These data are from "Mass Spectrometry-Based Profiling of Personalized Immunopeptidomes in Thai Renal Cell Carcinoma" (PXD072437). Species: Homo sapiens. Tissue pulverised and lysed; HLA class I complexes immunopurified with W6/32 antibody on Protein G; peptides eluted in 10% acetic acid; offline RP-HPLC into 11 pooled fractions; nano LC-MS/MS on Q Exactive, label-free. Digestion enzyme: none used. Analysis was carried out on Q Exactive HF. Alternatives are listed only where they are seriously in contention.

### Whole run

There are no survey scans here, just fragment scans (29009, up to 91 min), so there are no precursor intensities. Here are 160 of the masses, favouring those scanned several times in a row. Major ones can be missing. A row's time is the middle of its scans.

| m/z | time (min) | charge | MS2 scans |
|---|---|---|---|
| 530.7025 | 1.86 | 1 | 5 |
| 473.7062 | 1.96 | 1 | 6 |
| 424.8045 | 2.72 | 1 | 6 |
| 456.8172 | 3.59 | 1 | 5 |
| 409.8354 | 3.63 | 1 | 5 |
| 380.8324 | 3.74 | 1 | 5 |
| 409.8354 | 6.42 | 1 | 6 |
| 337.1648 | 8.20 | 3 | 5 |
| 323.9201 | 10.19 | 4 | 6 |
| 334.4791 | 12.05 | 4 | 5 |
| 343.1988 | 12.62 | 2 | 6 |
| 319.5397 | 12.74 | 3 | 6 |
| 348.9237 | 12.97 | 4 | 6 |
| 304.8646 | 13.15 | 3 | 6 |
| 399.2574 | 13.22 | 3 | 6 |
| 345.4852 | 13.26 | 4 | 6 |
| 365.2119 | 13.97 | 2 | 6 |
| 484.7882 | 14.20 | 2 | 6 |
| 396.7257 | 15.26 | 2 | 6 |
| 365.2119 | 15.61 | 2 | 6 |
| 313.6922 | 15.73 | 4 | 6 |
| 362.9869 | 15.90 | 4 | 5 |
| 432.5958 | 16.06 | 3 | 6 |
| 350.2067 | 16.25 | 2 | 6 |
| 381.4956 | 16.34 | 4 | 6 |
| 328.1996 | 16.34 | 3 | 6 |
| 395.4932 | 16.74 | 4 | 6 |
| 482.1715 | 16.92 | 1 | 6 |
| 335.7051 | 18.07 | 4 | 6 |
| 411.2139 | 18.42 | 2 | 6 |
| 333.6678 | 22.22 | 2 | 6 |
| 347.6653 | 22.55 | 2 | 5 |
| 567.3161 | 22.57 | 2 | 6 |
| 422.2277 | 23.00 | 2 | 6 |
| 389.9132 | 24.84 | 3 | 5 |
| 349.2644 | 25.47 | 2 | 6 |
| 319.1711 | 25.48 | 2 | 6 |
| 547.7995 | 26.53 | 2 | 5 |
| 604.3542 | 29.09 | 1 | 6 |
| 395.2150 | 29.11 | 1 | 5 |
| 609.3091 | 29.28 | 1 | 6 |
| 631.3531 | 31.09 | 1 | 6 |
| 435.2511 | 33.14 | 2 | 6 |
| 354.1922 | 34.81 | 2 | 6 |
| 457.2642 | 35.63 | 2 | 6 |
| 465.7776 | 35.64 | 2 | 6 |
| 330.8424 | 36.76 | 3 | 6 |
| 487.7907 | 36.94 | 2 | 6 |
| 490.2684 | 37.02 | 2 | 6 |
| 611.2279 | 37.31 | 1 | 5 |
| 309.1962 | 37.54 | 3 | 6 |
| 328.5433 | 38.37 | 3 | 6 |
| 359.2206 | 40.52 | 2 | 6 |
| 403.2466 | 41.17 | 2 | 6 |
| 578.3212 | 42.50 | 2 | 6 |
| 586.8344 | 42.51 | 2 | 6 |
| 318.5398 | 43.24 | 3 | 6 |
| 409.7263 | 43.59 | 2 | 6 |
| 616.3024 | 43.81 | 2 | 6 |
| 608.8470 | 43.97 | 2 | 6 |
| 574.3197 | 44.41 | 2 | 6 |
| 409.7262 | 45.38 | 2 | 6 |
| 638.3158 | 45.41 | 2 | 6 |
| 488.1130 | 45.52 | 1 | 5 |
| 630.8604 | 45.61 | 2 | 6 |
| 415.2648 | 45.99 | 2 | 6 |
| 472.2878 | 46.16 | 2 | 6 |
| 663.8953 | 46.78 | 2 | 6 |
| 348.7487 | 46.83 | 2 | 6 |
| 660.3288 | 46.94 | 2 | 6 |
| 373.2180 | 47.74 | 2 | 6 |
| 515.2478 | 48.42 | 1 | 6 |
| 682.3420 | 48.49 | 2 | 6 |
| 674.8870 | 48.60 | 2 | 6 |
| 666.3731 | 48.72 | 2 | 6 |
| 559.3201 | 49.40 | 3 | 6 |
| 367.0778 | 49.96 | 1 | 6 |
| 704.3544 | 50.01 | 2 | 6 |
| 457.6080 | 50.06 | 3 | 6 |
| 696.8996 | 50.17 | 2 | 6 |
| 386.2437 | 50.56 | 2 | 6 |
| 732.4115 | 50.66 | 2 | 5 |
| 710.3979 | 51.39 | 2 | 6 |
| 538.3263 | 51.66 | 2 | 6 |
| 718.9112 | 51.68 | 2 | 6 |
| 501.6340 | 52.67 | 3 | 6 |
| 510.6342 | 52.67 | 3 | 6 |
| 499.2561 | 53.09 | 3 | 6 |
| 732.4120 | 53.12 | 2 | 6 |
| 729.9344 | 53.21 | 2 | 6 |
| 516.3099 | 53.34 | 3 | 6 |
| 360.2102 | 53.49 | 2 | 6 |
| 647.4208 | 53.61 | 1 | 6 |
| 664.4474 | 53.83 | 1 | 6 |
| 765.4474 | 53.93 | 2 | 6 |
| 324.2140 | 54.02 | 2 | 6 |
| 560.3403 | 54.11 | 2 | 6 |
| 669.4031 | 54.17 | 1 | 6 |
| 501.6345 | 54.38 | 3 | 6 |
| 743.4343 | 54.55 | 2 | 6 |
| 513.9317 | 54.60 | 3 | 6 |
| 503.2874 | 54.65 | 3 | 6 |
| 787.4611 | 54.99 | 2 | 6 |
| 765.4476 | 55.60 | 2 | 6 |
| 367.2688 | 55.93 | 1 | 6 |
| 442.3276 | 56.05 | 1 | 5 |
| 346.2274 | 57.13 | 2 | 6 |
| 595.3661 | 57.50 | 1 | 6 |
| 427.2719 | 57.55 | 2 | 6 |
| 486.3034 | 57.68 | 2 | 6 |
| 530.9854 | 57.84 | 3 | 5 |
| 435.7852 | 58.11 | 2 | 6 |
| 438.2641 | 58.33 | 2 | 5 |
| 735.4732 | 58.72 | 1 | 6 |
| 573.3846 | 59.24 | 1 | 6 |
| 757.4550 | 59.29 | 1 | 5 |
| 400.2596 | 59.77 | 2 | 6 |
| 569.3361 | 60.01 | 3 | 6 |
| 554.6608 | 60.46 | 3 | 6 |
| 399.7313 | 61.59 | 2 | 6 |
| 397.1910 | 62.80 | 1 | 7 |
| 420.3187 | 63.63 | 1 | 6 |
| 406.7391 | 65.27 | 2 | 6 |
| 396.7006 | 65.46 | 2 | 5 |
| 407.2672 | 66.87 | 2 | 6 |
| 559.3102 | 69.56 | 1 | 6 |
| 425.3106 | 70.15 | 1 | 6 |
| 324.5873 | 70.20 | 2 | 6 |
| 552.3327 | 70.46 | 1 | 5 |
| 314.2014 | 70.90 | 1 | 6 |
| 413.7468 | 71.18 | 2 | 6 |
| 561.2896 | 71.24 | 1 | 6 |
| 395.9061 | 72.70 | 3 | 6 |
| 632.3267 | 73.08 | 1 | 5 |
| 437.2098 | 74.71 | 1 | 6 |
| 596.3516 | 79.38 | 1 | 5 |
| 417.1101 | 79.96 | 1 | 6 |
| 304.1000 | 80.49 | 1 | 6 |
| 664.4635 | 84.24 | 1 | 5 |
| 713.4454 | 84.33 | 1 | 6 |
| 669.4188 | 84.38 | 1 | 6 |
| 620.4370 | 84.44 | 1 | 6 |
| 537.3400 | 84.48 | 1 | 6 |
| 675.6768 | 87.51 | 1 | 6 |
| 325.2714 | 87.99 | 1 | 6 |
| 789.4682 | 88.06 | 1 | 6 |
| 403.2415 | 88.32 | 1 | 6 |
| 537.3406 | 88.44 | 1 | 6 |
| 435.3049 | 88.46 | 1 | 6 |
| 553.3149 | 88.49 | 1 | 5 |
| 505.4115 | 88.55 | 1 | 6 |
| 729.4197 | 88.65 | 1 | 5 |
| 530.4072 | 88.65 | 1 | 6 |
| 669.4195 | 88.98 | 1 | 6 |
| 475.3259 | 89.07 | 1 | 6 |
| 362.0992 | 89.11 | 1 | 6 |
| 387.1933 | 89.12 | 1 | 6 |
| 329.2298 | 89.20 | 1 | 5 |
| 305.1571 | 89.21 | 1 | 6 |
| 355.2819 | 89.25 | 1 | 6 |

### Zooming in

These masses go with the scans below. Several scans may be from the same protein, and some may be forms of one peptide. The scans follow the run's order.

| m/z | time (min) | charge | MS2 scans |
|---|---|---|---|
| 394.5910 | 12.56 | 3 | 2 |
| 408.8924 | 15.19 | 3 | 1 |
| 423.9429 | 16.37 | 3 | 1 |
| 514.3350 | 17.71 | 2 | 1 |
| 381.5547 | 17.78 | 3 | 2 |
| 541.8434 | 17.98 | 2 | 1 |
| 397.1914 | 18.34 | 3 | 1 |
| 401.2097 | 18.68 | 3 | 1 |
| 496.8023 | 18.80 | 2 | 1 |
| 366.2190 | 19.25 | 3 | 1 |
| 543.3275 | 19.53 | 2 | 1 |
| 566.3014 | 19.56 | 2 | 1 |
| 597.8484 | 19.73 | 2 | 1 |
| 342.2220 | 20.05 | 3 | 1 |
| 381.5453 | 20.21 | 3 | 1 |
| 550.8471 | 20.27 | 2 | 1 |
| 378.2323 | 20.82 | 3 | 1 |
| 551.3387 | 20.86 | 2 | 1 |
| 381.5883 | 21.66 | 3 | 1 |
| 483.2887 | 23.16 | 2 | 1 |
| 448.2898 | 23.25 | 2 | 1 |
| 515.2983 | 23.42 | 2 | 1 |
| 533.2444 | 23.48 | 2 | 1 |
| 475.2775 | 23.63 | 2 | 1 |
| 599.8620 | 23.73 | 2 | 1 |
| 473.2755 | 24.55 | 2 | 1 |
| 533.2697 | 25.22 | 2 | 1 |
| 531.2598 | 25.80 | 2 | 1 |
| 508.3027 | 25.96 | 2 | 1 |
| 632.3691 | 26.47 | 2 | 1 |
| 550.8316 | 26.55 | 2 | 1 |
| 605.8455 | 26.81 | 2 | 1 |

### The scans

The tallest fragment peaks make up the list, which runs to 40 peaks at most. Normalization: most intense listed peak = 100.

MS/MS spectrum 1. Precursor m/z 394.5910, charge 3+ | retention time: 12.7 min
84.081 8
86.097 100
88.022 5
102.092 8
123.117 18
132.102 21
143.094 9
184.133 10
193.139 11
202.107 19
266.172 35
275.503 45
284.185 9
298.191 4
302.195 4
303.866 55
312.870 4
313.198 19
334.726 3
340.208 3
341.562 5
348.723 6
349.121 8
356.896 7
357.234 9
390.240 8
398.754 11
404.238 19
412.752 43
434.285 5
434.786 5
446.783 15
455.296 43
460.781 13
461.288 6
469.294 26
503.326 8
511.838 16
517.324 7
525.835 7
Assigned peaks:
| m/z | ion |
|---|---|
| 86.097 | imm. L/I |
| 132.102 | y(1) |
| 340.208 | b(5)-NH3++ |
| 348.723 | b(5)++ |
| 404.238 | b(6)-NH3++ |
| 412.752 | b(6)++ |
| 460.781 | b(7)-NH3++ |
| 469.294 | b(7)++ |
| 517.324 | b(8)-NH3++ |
| 525.835 | b(8)++ |
Proposed peptide: RRRLNQLLL (prob. 98%)

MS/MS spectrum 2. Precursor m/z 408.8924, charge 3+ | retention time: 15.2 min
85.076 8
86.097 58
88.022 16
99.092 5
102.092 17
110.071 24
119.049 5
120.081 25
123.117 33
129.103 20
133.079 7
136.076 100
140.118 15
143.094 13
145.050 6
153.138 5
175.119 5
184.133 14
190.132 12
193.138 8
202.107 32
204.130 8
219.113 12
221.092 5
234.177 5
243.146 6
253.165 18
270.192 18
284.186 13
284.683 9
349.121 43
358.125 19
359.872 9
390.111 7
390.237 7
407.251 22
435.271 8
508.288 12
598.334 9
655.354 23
Assigned peaks:
| m/z | ion |
|---|---|
| 86.097 | imm. L/I |
| 110.071 | imm. H |
| 120.081 | imm. F |
| 136.076 | imm. Y |
| 204.130 | b(3)++ |
| 221.092 | int(YG) |
| 253.165 | b(2)-NH3 |
| 270.192 | b(2) |
| 407.251 | b(3) |
| 435.271 | y(3) |
| 598.334 | y(4) |
| 655.354 | y(5) |
Proposed peptide: LRHYGYLRF (prob. 95%)

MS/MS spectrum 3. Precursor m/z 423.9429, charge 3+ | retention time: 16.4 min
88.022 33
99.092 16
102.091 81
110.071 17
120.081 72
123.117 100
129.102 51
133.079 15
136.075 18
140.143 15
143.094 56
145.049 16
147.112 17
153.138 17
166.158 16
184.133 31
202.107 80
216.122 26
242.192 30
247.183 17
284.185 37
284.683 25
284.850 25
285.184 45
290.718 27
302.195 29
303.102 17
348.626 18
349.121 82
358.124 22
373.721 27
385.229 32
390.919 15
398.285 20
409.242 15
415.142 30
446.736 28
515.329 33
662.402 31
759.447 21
Assigned peaks:
| m/z | ion |
|---|---|
| 120.081 | imm. F |
| 247.183 | b(4)-H2O++ |
| 398.285 | b(3) |
| 515.329 | y(4) |
| 662.402 | y(5) |
| 759.447 | y(6) |
Proposed peptide: IRKLPFQRLV (prob. 70%) / LRKLPFQRLV (prob. 20%)

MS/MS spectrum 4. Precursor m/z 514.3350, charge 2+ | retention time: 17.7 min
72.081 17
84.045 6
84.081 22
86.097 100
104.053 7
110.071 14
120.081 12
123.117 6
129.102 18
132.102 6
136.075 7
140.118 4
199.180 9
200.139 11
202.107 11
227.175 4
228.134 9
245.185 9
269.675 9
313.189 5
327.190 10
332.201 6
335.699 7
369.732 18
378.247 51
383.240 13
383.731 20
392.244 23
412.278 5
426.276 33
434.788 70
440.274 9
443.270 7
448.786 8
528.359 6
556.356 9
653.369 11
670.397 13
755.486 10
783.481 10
Assigned peaks:
| m/z | ion |
|---|---|
| 84.081 | imm. K-NH3 |
| 86.097 | imm. L/I |
| 132.102 | y(1) |
| 200.139 | int(IN-CO) |
| 227.175 | y(2)-H2O |
| 228.134 | int(IN) |
| 245.185 | y(2) |
| 269.675 | b(5)-H2O++ |
| 327.190 | b(6)-NH3++ |
| 335.699 | b(6)++ |
| 383.240 | b(7)-H2O++ |
| 383.731 | b(7)-NH3++ |
| 392.244 | b(7)++ |
| 440.274 | b(8)-NH3++ |
| 443.270 | b(4) |
| 448.786 | b(8)++ |
| 528.359 | a(5) |
| 556.356 | b(5) |
| 653.369 | b(6)-NH3 |
| 670.397 | b(6) |
| 755.486 | a(7) |
| 783.481 | b(7) |
Proposed peptide: RTGKINLLI (prob. 99%)

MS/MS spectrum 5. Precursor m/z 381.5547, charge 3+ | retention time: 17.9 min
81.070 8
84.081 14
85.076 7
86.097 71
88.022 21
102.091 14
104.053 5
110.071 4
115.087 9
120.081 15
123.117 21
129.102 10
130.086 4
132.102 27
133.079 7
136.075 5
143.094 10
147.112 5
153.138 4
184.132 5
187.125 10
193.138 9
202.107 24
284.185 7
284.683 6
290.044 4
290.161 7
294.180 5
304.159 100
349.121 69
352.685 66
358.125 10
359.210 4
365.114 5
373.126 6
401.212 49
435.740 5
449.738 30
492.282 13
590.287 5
Assigned peaks:
| m/z | ion |
|---|---|
| 86.097 | imm. L/I |
| 104.053 | imm. M |
| 132.102 | y(1) |
| 136.075 | imm. Y |
| 304.159 | b(4)++ |
| 352.685 | b(5)++ |
| 401.212 | b(6)++ |
| 449.738 | b(7)++ |
| 590.287 | b(4)-NH3 |
Proposed peptide: RRMYPPPLI (prob. 99%)

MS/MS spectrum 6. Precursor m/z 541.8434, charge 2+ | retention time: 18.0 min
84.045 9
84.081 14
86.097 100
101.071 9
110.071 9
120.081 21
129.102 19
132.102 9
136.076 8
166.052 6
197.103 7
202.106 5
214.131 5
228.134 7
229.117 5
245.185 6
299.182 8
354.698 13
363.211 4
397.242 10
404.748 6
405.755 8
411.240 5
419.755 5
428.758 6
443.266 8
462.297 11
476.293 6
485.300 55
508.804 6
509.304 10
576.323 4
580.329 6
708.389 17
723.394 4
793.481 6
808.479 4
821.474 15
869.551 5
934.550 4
Assigned peaks:
| m/z | ion |
|---|---|
| 84.045 | imm. Q-NH3 |
| 86.097 | imm. L/I |
| 101.071 | imm. Q |
| 132.102 | y(1) |
| 197.103 | b(2)-NH3 |
| 214.131 | b(2) |
| 228.134 | int(NL) |
| 245.185 | y(2) |
| 299.182 | b(5)++ |
| 354.698 | b(6)-NH3++ |
| 363.211 | b(6)++ |
| 411.240 | b(7)-NH3++ |
| 419.755 | b(7)++ |
| 476.293 | b(8)++ |
| 580.329 | b(5)-NH3 |
| 708.389 | b(6)-NH3 |
| 821.474 | b(7)-NH3 |
| 869.551 | y(7) |
| 934.550 | b(8)-NH3 |
Proposed peptide: GRNLRQLLL (prob. 99%)

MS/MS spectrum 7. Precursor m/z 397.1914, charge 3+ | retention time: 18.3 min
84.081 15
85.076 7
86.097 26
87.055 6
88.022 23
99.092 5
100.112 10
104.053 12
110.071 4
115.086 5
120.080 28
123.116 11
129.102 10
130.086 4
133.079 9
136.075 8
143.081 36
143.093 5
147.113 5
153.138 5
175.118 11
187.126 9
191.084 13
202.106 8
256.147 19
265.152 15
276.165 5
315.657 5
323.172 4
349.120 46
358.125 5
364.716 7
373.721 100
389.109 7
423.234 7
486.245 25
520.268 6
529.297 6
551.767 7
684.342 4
Assigned peaks:
| m/z | ion |
|---|---|
| 87.055 | imm. N |
| 104.053 | imm. M |
| 120.080 | imm. F |
| 175.118 | y(1) |
| 191.084 | a(2) |
| 276.165 | y(2) |
| 423.234 | y(3) |
| 486.245 | y(7)++ |
| 551.767 | y(8)++ |
| 684.342 | y(5) |
Proposed peptide: SMMRNFFTR (prob. 99%)

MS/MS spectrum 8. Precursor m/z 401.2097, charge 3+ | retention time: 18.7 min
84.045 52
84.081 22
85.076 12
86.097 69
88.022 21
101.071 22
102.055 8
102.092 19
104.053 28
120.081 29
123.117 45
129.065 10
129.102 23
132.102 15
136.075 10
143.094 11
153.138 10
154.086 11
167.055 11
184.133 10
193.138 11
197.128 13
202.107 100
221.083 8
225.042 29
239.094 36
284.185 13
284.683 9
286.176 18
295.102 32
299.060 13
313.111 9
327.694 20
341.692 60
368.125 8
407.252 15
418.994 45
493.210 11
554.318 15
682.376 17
Assigned peaks:
| m/z | ion |
|---|---|
| 84.045 | imm. E-H2O |
| 86.097 | imm. L/I |
| 101.071 | imm. Q |
| 102.055 | imm. E |
| 104.053 | imm. M |
| 120.081 | imm. F |
| 132.102 | y(1) |
| 341.692 | b(5)++ |
| 407.252 | b(3) |
| 554.318 | b(4) |
| 682.376 | b(5) |
Proposed peptide: RLHFQMEQI (prob. 98%)

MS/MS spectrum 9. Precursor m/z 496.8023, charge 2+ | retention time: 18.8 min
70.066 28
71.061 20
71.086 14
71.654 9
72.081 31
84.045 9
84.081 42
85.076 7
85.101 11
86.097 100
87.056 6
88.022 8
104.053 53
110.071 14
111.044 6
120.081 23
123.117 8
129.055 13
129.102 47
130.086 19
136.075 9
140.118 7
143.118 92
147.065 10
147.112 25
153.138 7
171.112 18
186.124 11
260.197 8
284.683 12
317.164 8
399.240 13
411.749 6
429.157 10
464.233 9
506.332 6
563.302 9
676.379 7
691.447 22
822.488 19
Assigned peaks:
| m/z | ion |
|---|---|
| 72.081 | imm. V |
| 84.081 | imm. K-NH3 |
| 86.097 | imm. L/I |
| 104.053 | imm. M |
| 120.081 | imm. F |
| 129.102 | y(1)-H2O |
| 130.086 | y(1)-NH3 |
| 143.118 | a(2) |
| 147.112 | y(1) |
| 171.112 | b(2) |
| 186.124 | int(GK) |
| 260.197 | y(2) |
| 317.164 | int(MGK) |
| 411.749 | y(7)++ |
| 464.233 | int(MGKF) |
| 506.332 | y(4) |
| 691.447 | y(6) |
| 822.488 | y(7) |
Proposed peptide: GLMGKFVLK (prob. 99%)

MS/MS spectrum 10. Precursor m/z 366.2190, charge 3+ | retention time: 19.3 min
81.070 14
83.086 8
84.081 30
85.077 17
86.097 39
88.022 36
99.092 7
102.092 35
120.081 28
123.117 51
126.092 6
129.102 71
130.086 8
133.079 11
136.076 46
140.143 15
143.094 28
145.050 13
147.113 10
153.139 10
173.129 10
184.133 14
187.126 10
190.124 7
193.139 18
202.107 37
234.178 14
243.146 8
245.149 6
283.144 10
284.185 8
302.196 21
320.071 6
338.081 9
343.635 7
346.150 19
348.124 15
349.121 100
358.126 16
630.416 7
Assigned peaks:
| m/z | ion |
|---|---|
| 84.081 | imm. K-NH3 |
| 86.097 | imm. L/I |
| 120.081 | imm. F |
| 129.102 | a(2) |
| 130.086 | y(1)-NH3 |
| 136.076 | imm. Y |
| 147.113 | y(1) |
| 630.416 | y(5) |
Proposed peptide: GVYFEKILK (prob. 80%)

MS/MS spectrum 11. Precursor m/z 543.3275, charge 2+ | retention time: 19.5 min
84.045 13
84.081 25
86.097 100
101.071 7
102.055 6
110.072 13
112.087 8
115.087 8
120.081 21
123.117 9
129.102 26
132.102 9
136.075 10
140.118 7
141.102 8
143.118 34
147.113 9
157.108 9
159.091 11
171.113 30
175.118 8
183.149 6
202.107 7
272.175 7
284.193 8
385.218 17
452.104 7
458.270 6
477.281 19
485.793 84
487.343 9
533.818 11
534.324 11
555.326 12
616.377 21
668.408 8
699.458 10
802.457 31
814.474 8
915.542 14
Assigned peaks:
| m/z | ion |
|---|---|
| 84.045 | imm. E-H2O |
| 84.081 | imm. K-NH3 |
| 86.097 | imm. L/I |
| 102.055 | imm. E |
| 112.087 | imm. R-NH3 |
| 129.102 | y(1)-H2O |
| 143.118 | a(2) |
| 147.113 | y(1) |
| 159.091 | imm. W |
| 171.113 | b(2) |
| 284.193 | b(3) |
| 458.270 | y(7)++ |
| 534.324 | p-H2O++ |
| 616.377 | y(5) |
| 802.457 | y(6) |
| 915.542 | y(7) |
Proposed peptide: AVLWEALRK (prob. 99%)

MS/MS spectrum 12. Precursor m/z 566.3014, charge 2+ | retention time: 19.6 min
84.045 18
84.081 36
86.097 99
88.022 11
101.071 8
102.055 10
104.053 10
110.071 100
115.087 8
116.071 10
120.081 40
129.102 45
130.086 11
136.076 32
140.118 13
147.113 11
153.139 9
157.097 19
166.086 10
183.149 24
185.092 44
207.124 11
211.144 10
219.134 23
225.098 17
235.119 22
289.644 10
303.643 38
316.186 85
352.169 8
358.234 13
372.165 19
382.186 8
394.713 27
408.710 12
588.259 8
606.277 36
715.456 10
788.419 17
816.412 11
Assigned peaks:
| m/z | ion |
|---|---|
| 86.097 | imm. L/I |
| 110.071 | imm. H |
| 120.081 | imm. F |
| 157.097 | int(PS-CO) |
| 183.149 | int(PL-CO) |
| 185.092 | int(PS) |
| 207.124 | int(PH-CO) |
| 211.144 | int(PL) |
| 219.134 | y(2) |
| 225.098 | b(2) |
| 235.119 | int(PH) |
| 303.643 | b(5)++ |
| 316.186 | y(3) |
| 352.169 | b(6)++ |
| 372.165 | b(3) |
| 382.186 | int(FPH) |
| 408.710 | b(7)++ |
| 606.277 | b(5) |
| 788.419 | a(7) |
| 816.412 | b(7) |
Proposed peptide: HSFPHPLPSL (prob. 90%)

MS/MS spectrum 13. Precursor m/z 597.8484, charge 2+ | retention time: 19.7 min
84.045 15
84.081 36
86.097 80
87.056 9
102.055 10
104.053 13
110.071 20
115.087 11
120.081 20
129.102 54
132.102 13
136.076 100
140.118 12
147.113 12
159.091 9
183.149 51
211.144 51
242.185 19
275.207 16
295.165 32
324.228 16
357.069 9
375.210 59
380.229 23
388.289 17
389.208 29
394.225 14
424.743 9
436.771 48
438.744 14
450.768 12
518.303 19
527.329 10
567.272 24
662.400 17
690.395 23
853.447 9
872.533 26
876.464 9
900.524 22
Assigned peaks:
| m/z | ion |
|---|---|
| 84.045 | imm. E-H2O |
| 84.081 | imm. K-NH3 |
| 86.097 | imm. L/I |
| 102.055 | imm. E |
| 132.102 | y(1) |
| 136.076 | imm. Y |
| 295.165 | y(2) |
| 394.225 | b(6)++ |
| 450.768 | b(7)++ |
| 527.329 | b(4) |
| 662.400 | a(5) |
| 690.395 | b(5) |
| 872.533 | a(7) |
| 900.524 | b(7) |
Proposed peptide: RIKEYPLYI (prob. 99%)

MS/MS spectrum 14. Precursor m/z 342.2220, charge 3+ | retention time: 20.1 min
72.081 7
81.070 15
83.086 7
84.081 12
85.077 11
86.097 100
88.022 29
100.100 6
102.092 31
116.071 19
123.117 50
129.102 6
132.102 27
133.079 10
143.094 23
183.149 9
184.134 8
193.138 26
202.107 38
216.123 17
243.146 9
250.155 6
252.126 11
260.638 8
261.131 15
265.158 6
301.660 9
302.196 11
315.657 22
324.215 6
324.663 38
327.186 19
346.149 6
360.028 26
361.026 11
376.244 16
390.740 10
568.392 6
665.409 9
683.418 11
Assigned peaks:
| m/z | ion |
|---|---|
| 84.081 | imm. K-NH3 |
| 86.097 | imm. L/I |
| 132.102 | y(1) |
| 390.740 | b(7)++ |
| 568.392 | b(5) |
| 665.409 | b(6)-H2O |
| 683.418 | b(6) |
Proposed peptide: RIKIGDPLL (prob. 98%)

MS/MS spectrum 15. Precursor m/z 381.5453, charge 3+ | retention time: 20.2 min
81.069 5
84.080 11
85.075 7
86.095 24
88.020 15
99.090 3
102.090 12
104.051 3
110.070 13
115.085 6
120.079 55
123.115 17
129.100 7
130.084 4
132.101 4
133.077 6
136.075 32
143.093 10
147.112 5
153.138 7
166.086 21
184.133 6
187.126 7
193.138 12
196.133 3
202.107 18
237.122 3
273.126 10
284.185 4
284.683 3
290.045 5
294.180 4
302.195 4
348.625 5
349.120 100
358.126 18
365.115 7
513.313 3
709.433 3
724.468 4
Assigned peaks:
| m/z | ion |
|---|---|
| 84.080 | imm. K-NH3 |
| 86.095 | imm. L/I |
| 120.079 | imm. F |
| 136.075 | imm. Y |
| 166.086 | y(1) |
| 513.313 | b(4) |
| 709.433 | b(6)-H2O |
Proposed peptide: KRLDLTYSF (prob. 90%)

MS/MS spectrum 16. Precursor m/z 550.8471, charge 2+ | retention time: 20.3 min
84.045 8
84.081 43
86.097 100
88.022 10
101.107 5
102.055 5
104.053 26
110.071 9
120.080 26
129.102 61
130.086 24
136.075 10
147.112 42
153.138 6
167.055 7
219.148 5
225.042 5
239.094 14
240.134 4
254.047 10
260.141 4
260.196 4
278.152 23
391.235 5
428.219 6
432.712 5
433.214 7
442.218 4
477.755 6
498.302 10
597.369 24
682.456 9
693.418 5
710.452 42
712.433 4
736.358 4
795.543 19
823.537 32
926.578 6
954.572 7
Assigned peaks:
| m/z | ion |
|---|---|
| 84.045 | imm. E-H2O |
| 84.081 | imm. K-NH3 |
| 86.097 | imm. L/I |
| 101.107 | imm. K |
| 102.055 | imm. E |
| 104.053 | imm. M |
| 129.102 | y(1)-H2O |
| 130.086 | y(1)-NH3 |
| 147.112 | y(1) |
| 260.141 | y(2)-H2O |
| 278.152 | y(2) |
| 391.235 | y(3) |
| 498.302 | b(4) |
| 597.369 | b(5) |
| 682.456 | a(6) |
| 710.452 | b(6) |
| 795.543 | a(7) |
| 823.537 | b(7) |
| 926.578 | y(8)-H2O |
| 954.572 | b(8) |
Proposed peptide: RIVEVLLMK (prob. 99%)

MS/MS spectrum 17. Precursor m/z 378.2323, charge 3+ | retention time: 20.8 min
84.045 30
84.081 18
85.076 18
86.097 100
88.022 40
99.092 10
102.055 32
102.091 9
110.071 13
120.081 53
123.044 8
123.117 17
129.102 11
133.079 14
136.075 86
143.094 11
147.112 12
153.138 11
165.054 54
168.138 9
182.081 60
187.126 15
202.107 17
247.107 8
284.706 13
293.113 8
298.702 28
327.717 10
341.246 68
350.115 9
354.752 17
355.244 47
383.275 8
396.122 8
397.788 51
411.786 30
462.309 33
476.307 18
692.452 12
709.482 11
Assigned peaks:
| m/z | ion |
|---|---|
| 84.045 | imm. E-H2O |
| 86.097 | imm. L/I |
| 102.055 | imm. E |
| 120.081 | b(2)-NH3++ |
| 136.075 | imm. Y |
| 182.081 | y(1) |
| 293.113 | y(2)-H2O |
| 298.702 | b(5)++ |
| 355.244 | b(6)++ |
| 411.786 | b(7)++ |
| 476.307 | b(8)++ |
| 692.452 | b(6)-NH3 |
| 709.482 | b(6) |
Proposed peptide: RVRLAIIEY (prob. 98%)

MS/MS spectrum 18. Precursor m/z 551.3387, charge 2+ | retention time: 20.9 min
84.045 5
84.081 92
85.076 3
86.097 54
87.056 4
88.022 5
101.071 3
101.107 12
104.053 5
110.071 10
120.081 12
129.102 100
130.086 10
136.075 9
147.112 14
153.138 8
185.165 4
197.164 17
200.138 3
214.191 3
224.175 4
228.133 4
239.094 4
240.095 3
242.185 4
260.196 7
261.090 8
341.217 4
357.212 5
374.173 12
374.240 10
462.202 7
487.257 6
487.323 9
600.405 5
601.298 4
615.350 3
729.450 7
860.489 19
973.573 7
Assigned peaks:
| m/z | ion |
|---|---|
| 84.045 | imm. E-H2O |
| 84.081 | imm. K-NH3 |
| 86.097 | imm. L/I |
| 87.056 | imm. N |
| 101.107 | a(1) |
| 104.053 | imm. M |
| 129.102 | y(1)-H2O |
| 130.086 | y(1)-NH3 |
| 147.112 | y(1) |
| 242.185 | y(2)-H2O |
| 260.196 | y(2) |
| 341.217 | int(LLN) |
| 357.212 | y(3)-NH3 |
| 374.173 | int(EML) |
| 374.240 | y(3) |
| 487.257 | int(EMLL) |
| 487.323 | y(4) |
| 600.405 | y(5) |
| 615.350 | b(5) |
| 973.573 | y(8) |
Proposed peptide: KEMLLLNLK (prob. 99%)

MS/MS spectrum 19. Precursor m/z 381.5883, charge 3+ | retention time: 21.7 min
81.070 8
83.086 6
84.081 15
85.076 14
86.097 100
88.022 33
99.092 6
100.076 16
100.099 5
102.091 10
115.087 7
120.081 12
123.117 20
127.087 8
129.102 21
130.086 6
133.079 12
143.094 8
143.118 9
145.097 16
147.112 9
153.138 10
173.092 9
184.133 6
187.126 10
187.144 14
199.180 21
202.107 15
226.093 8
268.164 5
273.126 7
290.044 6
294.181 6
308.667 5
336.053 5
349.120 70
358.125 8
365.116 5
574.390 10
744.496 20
Assigned peaks:
| m/z | ion |
|---|---|
| 84.081 | imm. K-NH3 |
| 86.097 | imm. L/I |
| 129.102 | y(1)-H2O |
| 130.086 | y(1)-NH3 |
| 145.097 | a(2) |
| 147.112 | y(1) |
| 173.092 | b(2) |
| 268.164 | b(3)-H2O |
| 574.390 | y(5) |
| 744.496 | y(7) |
Proposed peptide: ATLIGLSIKVK (prob. 90%)

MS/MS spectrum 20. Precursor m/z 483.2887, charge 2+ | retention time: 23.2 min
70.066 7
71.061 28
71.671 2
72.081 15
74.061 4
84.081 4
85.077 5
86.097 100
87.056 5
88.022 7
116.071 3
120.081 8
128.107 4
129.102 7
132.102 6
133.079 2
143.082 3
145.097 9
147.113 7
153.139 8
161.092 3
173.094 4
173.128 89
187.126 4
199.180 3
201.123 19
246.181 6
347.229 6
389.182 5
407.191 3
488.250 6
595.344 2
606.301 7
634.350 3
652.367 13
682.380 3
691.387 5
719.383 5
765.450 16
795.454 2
Assigned peaks:
| m/z | ion |
|---|---|
| 72.081 | imm. V |
| 74.061 | imm. T |
| 84.081 | imm. K-NH3 |
| 86.097 | imm. L/I |
| 120.081 | imm. F |
| 129.102 | y(1)-H2O |
| 147.113 | y(1) |
| 173.128 | a(2) |
| 201.123 | b(2) |
| 246.181 | y(2) |
| 347.229 | y(3) |
| 407.191 | int(GTFT) |
| 595.344 | y(5) |
| 634.350 | y(6)-H2O |
| 652.367 | y(6) |
| 765.450 | y(7) |
Proposed peptide: SIIGTFTVK (prob. 99%)

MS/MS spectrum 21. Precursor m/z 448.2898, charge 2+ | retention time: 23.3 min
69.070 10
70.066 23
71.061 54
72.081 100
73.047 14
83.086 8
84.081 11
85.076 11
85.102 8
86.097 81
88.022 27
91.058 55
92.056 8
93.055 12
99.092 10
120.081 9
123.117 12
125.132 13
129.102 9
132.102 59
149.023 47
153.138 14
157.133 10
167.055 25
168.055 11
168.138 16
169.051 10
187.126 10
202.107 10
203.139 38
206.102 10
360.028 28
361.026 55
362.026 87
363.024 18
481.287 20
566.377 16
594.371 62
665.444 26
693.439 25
Assigned peaks:
| m/z | ion |
|---|---|
| 70.066 | imm. P |
| 72.081 | imm. V |
| 86.097 | imm. L/I |
| 132.102 | y(1) |
| 203.139 | y(2) |
| 481.287 | b(5) |
| 566.377 | a(6) |
| 594.371 | b(6) |
| 665.444 | a(7) |
| 693.439 | b(7) |
Proposed peptide: GRAPVLVAL (prob. 45%) / RGVPALVAL (prob. 40%)

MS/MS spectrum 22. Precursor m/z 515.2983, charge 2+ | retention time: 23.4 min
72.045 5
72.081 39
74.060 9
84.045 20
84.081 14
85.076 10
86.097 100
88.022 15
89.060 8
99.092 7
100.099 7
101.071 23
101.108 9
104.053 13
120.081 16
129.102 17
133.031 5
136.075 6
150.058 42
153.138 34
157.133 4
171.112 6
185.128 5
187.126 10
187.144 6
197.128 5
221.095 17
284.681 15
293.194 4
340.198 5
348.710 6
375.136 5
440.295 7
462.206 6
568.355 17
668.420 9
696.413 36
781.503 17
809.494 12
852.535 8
Assigned peaks:
| m/z | ion |
|---|---|
| 84.045 | imm. Q-NH3 |
| 86.097 | imm. L/I |
| 101.071 | imm. Q |
| 104.053 | imm. M |
| 150.058 | y(1) |
| 157.133 | int(LA-CO) |
| 185.128 | int(LA) |
| 221.095 | y(2) |
| 284.681 | b(5)++ |
| 340.198 | b(6)-NH3++ |
| 348.710 | b(6)++ |
| 440.295 | b(4) |
| 568.355 | b(5) |
| 668.420 | a(6) |
| 696.413 | b(6) |
| 781.503 | a(7) |
| 809.494 | b(7) |
Proposed peptide: GRLLQQLAM (prob. 99%)

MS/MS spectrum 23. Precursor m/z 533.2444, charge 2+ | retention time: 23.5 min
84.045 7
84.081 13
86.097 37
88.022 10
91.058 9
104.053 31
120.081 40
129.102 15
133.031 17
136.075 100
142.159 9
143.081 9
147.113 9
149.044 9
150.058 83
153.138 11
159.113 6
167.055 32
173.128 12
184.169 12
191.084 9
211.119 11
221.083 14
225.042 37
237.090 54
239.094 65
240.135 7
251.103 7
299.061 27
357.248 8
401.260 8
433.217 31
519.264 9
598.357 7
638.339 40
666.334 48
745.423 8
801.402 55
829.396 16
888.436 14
Assigned peaks:
| m/z | ion |
|---|---|
| 104.053 | imm. M |
| 120.081 | imm. F |
| 136.075 | imm. Y |
| 150.058 | y(1) |
| 211.119 | b(2)-NH3 |
| 237.090 | y(2) |
| 251.103 | int(YS) |
| 519.264 | b(5) |
| 638.339 | a(6) |
| 666.334 | b(6) |
| 801.402 | a(7) |
| 829.396 | b(7) |
Proposed peptide: ARFSGFYSM (prob. 95%)

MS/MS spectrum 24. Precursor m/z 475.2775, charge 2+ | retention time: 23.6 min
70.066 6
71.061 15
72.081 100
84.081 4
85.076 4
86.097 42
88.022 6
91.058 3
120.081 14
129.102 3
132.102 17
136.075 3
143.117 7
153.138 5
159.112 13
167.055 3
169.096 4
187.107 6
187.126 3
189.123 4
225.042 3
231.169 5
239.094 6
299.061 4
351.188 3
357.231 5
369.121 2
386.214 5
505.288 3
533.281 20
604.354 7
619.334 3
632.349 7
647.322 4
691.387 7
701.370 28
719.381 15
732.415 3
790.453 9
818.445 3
Assigned peaks:
| m/z | ion |
|---|---|
| 72.081 | imm. V |
| 86.097 | imm. L/I |
| 120.081 | imm. F |
| 132.102 | y(1) |
| 159.112 | int(VS-CO) |
| 169.096 | int(VS-H2O) |
| 187.107 | int(VS) |
| 231.169 | y(2) |
| 351.188 | b(7)-H2O++ |
| 386.214 | b(4) |
| 505.288 | a(5) |
| 533.281 | b(5) |
| 604.354 | a(6) |
| 632.349 | b(6) |
| 691.387 | a(7) |
| 701.370 | b(7)-H2O |
| 719.381 | b(7) |
| 790.453 | a(8) |
| 818.445 | b(8) |
Proposed peptide: RAASFVSVL (prob. 99%)

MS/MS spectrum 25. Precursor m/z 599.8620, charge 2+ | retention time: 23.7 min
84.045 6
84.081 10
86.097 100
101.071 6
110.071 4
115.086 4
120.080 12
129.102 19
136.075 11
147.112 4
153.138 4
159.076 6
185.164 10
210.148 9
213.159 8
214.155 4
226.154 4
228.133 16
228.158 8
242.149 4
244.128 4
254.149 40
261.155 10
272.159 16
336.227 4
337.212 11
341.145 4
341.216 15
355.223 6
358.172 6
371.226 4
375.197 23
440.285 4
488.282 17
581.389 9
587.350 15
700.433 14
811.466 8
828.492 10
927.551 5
Assigned peaks:
| m/z | ion |
|---|---|
| 84.045 | imm. Q-NH3 |
| 84.081 | imm. K-NH3 |
| 86.097 | imm. L/I |
| 101.071 | imm. Q |
| 129.102 | y(1)-H2O |
| 147.112 | y(1) |
| 159.076 | b(2) |
| 185.164 | int(IV-CO) |
| 213.159 | int(IV) |
| 214.155 | int(QI-CO) |
| 228.133 | int(VQ) |
| 242.149 | int(QI) |
| 244.128 | y(2)-NH3 |
| 254.149 | b(3)-H2O |
| 261.155 | y(2) |
| 272.159 | b(3) |
| 341.216 | int(IVQ) |
| 358.172 | y(3)-NH3 |
| 371.226 | b(4) |
| 375.197 | y(3) |
| 440.285 | int(VQIV) |
| 488.282 | y(4) |
| 587.350 | y(5) |
| 700.433 | y(6) |
| 811.466 | y(7)-NH3 |
| 828.492 | y(7) |
| 927.551 | y(8) |
Proposed peptide: GTIVQIVINNK (prob. 99%)

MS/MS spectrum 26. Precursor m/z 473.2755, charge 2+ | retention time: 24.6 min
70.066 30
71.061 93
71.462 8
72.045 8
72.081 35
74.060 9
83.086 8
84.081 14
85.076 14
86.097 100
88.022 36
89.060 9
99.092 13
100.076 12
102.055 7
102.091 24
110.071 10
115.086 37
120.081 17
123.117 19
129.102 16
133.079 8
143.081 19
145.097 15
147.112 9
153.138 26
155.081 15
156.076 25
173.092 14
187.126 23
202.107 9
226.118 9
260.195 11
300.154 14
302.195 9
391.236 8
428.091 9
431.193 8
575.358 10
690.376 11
Assigned peaks:
| m/z | ion |
|---|---|
| 84.081 | imm. K-NH3 |
| 86.097 | imm. L/I |
| 115.086 | a(2) |
| 129.102 | y(1)-H2O |
| 143.081 | b(2) |
| 147.112 | y(1) |
| 260.195 | y(2) |
| 300.154 | int(ALD) |
| 391.236 | y(3) |
| 431.193 | int(DIAM) |
| 575.358 | y(5) |
| 690.376 | y(6) |
Proposed peptide: AALDIAMIK (prob. 99%)

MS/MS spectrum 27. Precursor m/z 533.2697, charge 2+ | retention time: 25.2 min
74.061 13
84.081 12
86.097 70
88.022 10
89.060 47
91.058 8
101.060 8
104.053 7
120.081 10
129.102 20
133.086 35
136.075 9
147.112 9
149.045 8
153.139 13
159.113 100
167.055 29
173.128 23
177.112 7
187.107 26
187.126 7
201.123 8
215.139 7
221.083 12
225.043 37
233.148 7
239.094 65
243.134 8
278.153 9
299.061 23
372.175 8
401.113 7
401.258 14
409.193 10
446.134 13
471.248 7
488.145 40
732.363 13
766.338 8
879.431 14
Assigned peaks:
| m/z | ion |
|---|---|
| 84.081 | imm. K-NH3 |
| 86.097 | imm. L/I |
| 104.053 | imm. M |
| 129.102 | y(1)-H2O |
| 147.112 | y(1) |
| 159.113 | a(2) |
| 187.107 | b(2) |
| 278.153 | y(2) |
| 372.175 | int(LEE) |
| 409.193 | y(3) |
| 471.248 | int(VLEE) |
| 879.431 | y(7) |
Proposed peptide: SVLEEVMMK (prob. 99%)

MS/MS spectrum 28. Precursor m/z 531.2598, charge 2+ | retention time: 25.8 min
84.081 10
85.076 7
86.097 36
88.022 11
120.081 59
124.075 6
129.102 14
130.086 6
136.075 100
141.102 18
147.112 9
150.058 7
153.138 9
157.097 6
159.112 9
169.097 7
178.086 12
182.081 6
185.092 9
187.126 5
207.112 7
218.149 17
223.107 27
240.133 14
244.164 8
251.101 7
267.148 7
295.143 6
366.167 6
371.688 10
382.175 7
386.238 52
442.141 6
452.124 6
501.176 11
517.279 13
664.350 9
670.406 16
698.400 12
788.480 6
Assigned peaks:
| m/z | ion |
|---|---|
| 84.081 | imm. K-NH3 |
| 120.081 | imm. F |
| 129.102 | y(1)-H2O |
| 130.086 | y(1)-NH3 |
| 136.075 | imm. Y |
| 141.102 | int(PA-CO) |
| 147.112 | y(1) |
| 169.097 | int(PA) |
| 218.149 | y(2) |
| 223.107 | a(2) |
| 240.133 | int(PAA) |
| 251.101 | b(2) |
| 267.148 | int(FF-CO) |
| 295.143 | int(FF) |
| 382.175 | int(SFF) |
| 386.238 | y(4) |
| 517.279 | y(5) |
| 664.350 | y(6) |
Proposed peptide: YSFFMPAAK (prob. 99%)

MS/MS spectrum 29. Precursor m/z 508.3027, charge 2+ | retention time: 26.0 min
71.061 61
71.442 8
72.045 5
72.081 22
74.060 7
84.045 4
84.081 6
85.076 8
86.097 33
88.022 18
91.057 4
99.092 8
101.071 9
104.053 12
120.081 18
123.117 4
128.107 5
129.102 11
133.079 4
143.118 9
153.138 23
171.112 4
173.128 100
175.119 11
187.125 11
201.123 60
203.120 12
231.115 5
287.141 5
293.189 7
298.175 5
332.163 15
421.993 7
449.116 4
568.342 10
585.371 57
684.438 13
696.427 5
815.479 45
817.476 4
Assigned peaks:
| m/z | ion |
|---|---|
| 72.081 | imm. V |
| 74.060 | a(1) |
| 86.097 | imm. L/I |
| 104.053 | imm. M |
| 173.128 | a(2) |
| 175.119 | y(1) |
| 201.123 | b(2) |
| 203.120 | int(VM-CO) |
| 231.115 | int(VM) |
| 293.189 | y(5)++ |
| 298.175 | int(PSL) |
| 332.163 | b(3) |
| 568.342 | y(5)-NH3 |
| 585.371 | y(5) |
| 684.438 | y(6) |
| 815.479 | y(7) |
Proposed peptide: TVMVPSLLR (prob. 99%)

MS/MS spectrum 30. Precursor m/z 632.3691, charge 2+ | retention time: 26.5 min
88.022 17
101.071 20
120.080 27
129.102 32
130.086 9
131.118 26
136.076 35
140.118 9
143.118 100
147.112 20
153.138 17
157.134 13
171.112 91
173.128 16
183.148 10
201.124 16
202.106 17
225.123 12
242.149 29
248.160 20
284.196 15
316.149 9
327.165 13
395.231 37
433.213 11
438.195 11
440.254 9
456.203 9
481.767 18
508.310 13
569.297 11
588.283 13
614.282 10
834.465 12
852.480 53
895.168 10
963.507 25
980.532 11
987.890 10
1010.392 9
Assigned peaks:
| m/z | ion |
|---|---|
| 101.071 | imm. Q |
| 120.080 | imm. F |
| 129.102 | y(1)-H2O |
| 130.086 | y(1)-NH3 |
| 143.118 | a(2) |
| 147.112 | y(1) |
| 171.112 | b(2) |
| 173.128 | int(SL-CO) |
| 201.124 | int(SL) |
| 242.149 | int(LQ) |
| 248.160 | y(2) |
| 284.196 | b(3) |
| 395.231 | y(3) |
| 481.767 | y(9)-H2O++ |
| 508.310 | y(4) |
| 834.465 | y(8)-H2O |
| 852.480 | y(8) |
| 963.507 | y(9)-NH3 |
| 980.532 | y(9) |
Proposed peptide: AVLQGSSLLFTK (prob. 99%)

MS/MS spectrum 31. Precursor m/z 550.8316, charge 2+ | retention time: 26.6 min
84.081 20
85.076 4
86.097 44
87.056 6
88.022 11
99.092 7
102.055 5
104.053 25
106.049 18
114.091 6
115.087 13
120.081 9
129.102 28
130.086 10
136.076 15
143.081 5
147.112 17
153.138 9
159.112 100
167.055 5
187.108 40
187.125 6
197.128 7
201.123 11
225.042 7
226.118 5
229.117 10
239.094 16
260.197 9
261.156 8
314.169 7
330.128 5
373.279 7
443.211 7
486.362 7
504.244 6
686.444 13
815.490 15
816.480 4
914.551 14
Assigned peaks:
| m/z | ion |
|---|---|
| 84.081 | imm. K-NH3 |
| 86.097 | imm. L/I |
| 102.055 | imm. E |
| 129.102 | y(1)-H2O |
| 130.086 | y(1)-NH3 |
| 147.112 | y(1) |
| 159.112 | a(2) |
| 187.108 | b(2) |
| 201.123 | int(VE-CO) |
| 229.117 | int(VE) |
| 260.197 | y(2) |
| 314.169 | int(AEL) |
| 330.128 | int(EAE) |
| 373.279 | y(3) |
| 443.211 | int(EAEL) |
| 486.362 | y(4) |
| 686.444 | y(6) |
| 815.490 | y(7) |
| 914.551 | y(8) |
Proposed peptide: SVVEAELLLK (prob. 99%)

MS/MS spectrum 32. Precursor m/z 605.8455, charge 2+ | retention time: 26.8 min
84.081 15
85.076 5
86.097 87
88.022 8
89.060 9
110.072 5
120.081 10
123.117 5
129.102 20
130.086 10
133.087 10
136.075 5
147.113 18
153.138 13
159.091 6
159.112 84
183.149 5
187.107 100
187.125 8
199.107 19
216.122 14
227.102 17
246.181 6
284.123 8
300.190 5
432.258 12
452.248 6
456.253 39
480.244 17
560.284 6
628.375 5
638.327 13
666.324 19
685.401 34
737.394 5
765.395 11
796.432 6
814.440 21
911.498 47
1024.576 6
Assigned peaks:
| m/z | ion |
|---|---|
| 84.081 | imm. K-NH3 |
| 86.097 | imm. L/I |
| 129.102 | y(1)-H2O |
| 130.086 | y(1)-NH3 |
| 147.113 | y(1) |
| 159.091 | imm. W |
| 159.112 | a(2) |
| 187.107 | b(2) |
| 199.107 | int(PE-CO) |
| 227.102 | int(PE) |
| 246.181 | y(2) |
| 284.123 | int(PEG) |
| 300.190 | b(3) |
| 432.258 | y(3) |
| 456.253 | y(8)++ |
| 480.244 | int(PEGPV) |
| 628.375 | y(5) |
| 666.324 | int(PEGPVW) |
| 685.401 | y(6) |
| 796.432 | y(7)-H2O |
| 814.440 | y(7) |
| 911.498 | y(8) |
| 1024.576 | y(9) |
Proposed peptide: SVLPEGPVWVK (prob. 99%)

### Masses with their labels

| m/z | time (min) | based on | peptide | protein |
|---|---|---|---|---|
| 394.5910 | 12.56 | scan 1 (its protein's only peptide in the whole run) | RRRLNQLLL | ANAPC5 (rests on one peptide) |
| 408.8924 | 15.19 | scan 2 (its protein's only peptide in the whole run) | LRHYGYLRF | SNX17 (rests on one peptide) |
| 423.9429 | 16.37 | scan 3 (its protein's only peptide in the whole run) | IRKLPFQRLV (I or L uncertain) | H3-3A (or a close relative) (rests on one peptide) |
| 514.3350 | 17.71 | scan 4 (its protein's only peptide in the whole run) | RTGKINLLI | IFIH1 (rests on one peptide) |
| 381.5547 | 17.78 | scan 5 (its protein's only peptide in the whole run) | RRMYPPPLI | VOPP1 (rests on one peptide) |
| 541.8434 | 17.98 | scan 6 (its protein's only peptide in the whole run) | GRNLRQLLL | SRBD1 (rests on one peptide) |
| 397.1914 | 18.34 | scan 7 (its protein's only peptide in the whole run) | SMMRNFFTR | CYP1B1 (rests on one peptide) |
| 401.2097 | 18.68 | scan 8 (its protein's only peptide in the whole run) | RLHFQMEQI | MX1 (rests on one peptide) |
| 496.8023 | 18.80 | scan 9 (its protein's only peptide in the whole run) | GLMGKFVLK | KLF4 (rests on one peptide) |
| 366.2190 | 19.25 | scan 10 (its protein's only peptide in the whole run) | GVYFEKILK (uncertain) | SLC35A3 (or a close relative), if the peptide is right (rests on one peptide) |
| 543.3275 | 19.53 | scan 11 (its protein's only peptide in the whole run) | AVLWEALRK | MAGED1 (or a close relative) (rests on one peptide) |
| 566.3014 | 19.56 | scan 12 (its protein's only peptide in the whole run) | HSFPHPLPSL | SF1 (rests on one peptide) |
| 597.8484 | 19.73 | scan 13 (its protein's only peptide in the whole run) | RIKEYPLYI | FRMD4A (rests on one peptide) |
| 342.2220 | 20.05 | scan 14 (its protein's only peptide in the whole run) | RIKIGDPLL | ALDH9A1 (rests on one peptide) |
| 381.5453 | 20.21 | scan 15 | KRLDLTYSF | HSPG2 |
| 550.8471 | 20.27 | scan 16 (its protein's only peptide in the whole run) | RIVEVLLMK | RBMX (or a close relative) (rests on one peptide) |
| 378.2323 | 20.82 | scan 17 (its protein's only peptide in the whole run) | RVRLAIIEY | PPP2R1A (or a close relative) (rests on one peptide) |
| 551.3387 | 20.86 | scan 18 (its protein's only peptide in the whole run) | KEMLLLNLK | USP26 (rests on one peptide) |
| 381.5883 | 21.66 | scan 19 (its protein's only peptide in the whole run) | ATLIGLSIKVK | CIAO2B (rests on one peptide) |
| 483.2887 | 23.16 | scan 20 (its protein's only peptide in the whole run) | SIIGTFTVK | TMEM130 (rests on one peptide) |
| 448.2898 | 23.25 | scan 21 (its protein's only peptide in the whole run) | GRAPVLVAL (only a guess) | PTP4A1 (or a close relative), if the peptide is right (rests on one peptide) |
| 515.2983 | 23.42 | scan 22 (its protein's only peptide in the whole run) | GRLLQQLAM | GAPVD1 (rests on one peptide) |
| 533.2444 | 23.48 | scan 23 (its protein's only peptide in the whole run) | ARFSGFYSM | CRIM1 (rests on one peptide) |
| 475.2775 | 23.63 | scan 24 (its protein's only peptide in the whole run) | RAASFVSVL | TTI1 (rests on one peptide) |
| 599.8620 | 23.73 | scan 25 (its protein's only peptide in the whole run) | GTIVQIVINNK | CHRDL1 (rests on one peptide) |
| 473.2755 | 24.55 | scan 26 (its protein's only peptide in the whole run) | AALDIAMIK | ACAD10 (rests on one peptide) |
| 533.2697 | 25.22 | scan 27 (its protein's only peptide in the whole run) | SVLEEVMMK | ERMARD (rests on one peptide) |
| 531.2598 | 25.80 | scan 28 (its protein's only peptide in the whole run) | YSFFMPAAK | UBA1 (rests on one peptide) |
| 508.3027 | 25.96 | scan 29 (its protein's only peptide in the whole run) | TVMVPSLLR | MID1IP1 (rests on one peptide) |
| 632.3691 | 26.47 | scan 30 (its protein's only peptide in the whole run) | AVLQGSSLLFTK | ARHGAP12 (rests on one peptide) |
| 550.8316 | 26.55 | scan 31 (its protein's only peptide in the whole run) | SVVEAELLLK | MED12 (or a close relative) (rests on one peptide) |
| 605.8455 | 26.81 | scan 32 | SVLPEGPVWVK | HSPG2 |

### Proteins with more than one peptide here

- Scans 15 and 32: 2 peptides of Basement membrane-specific heparan sulfate proteoglycan core protein (HSPG2, P98160). These scans cover residues 3115-3125 and 4085-4093 of its 4391 residues.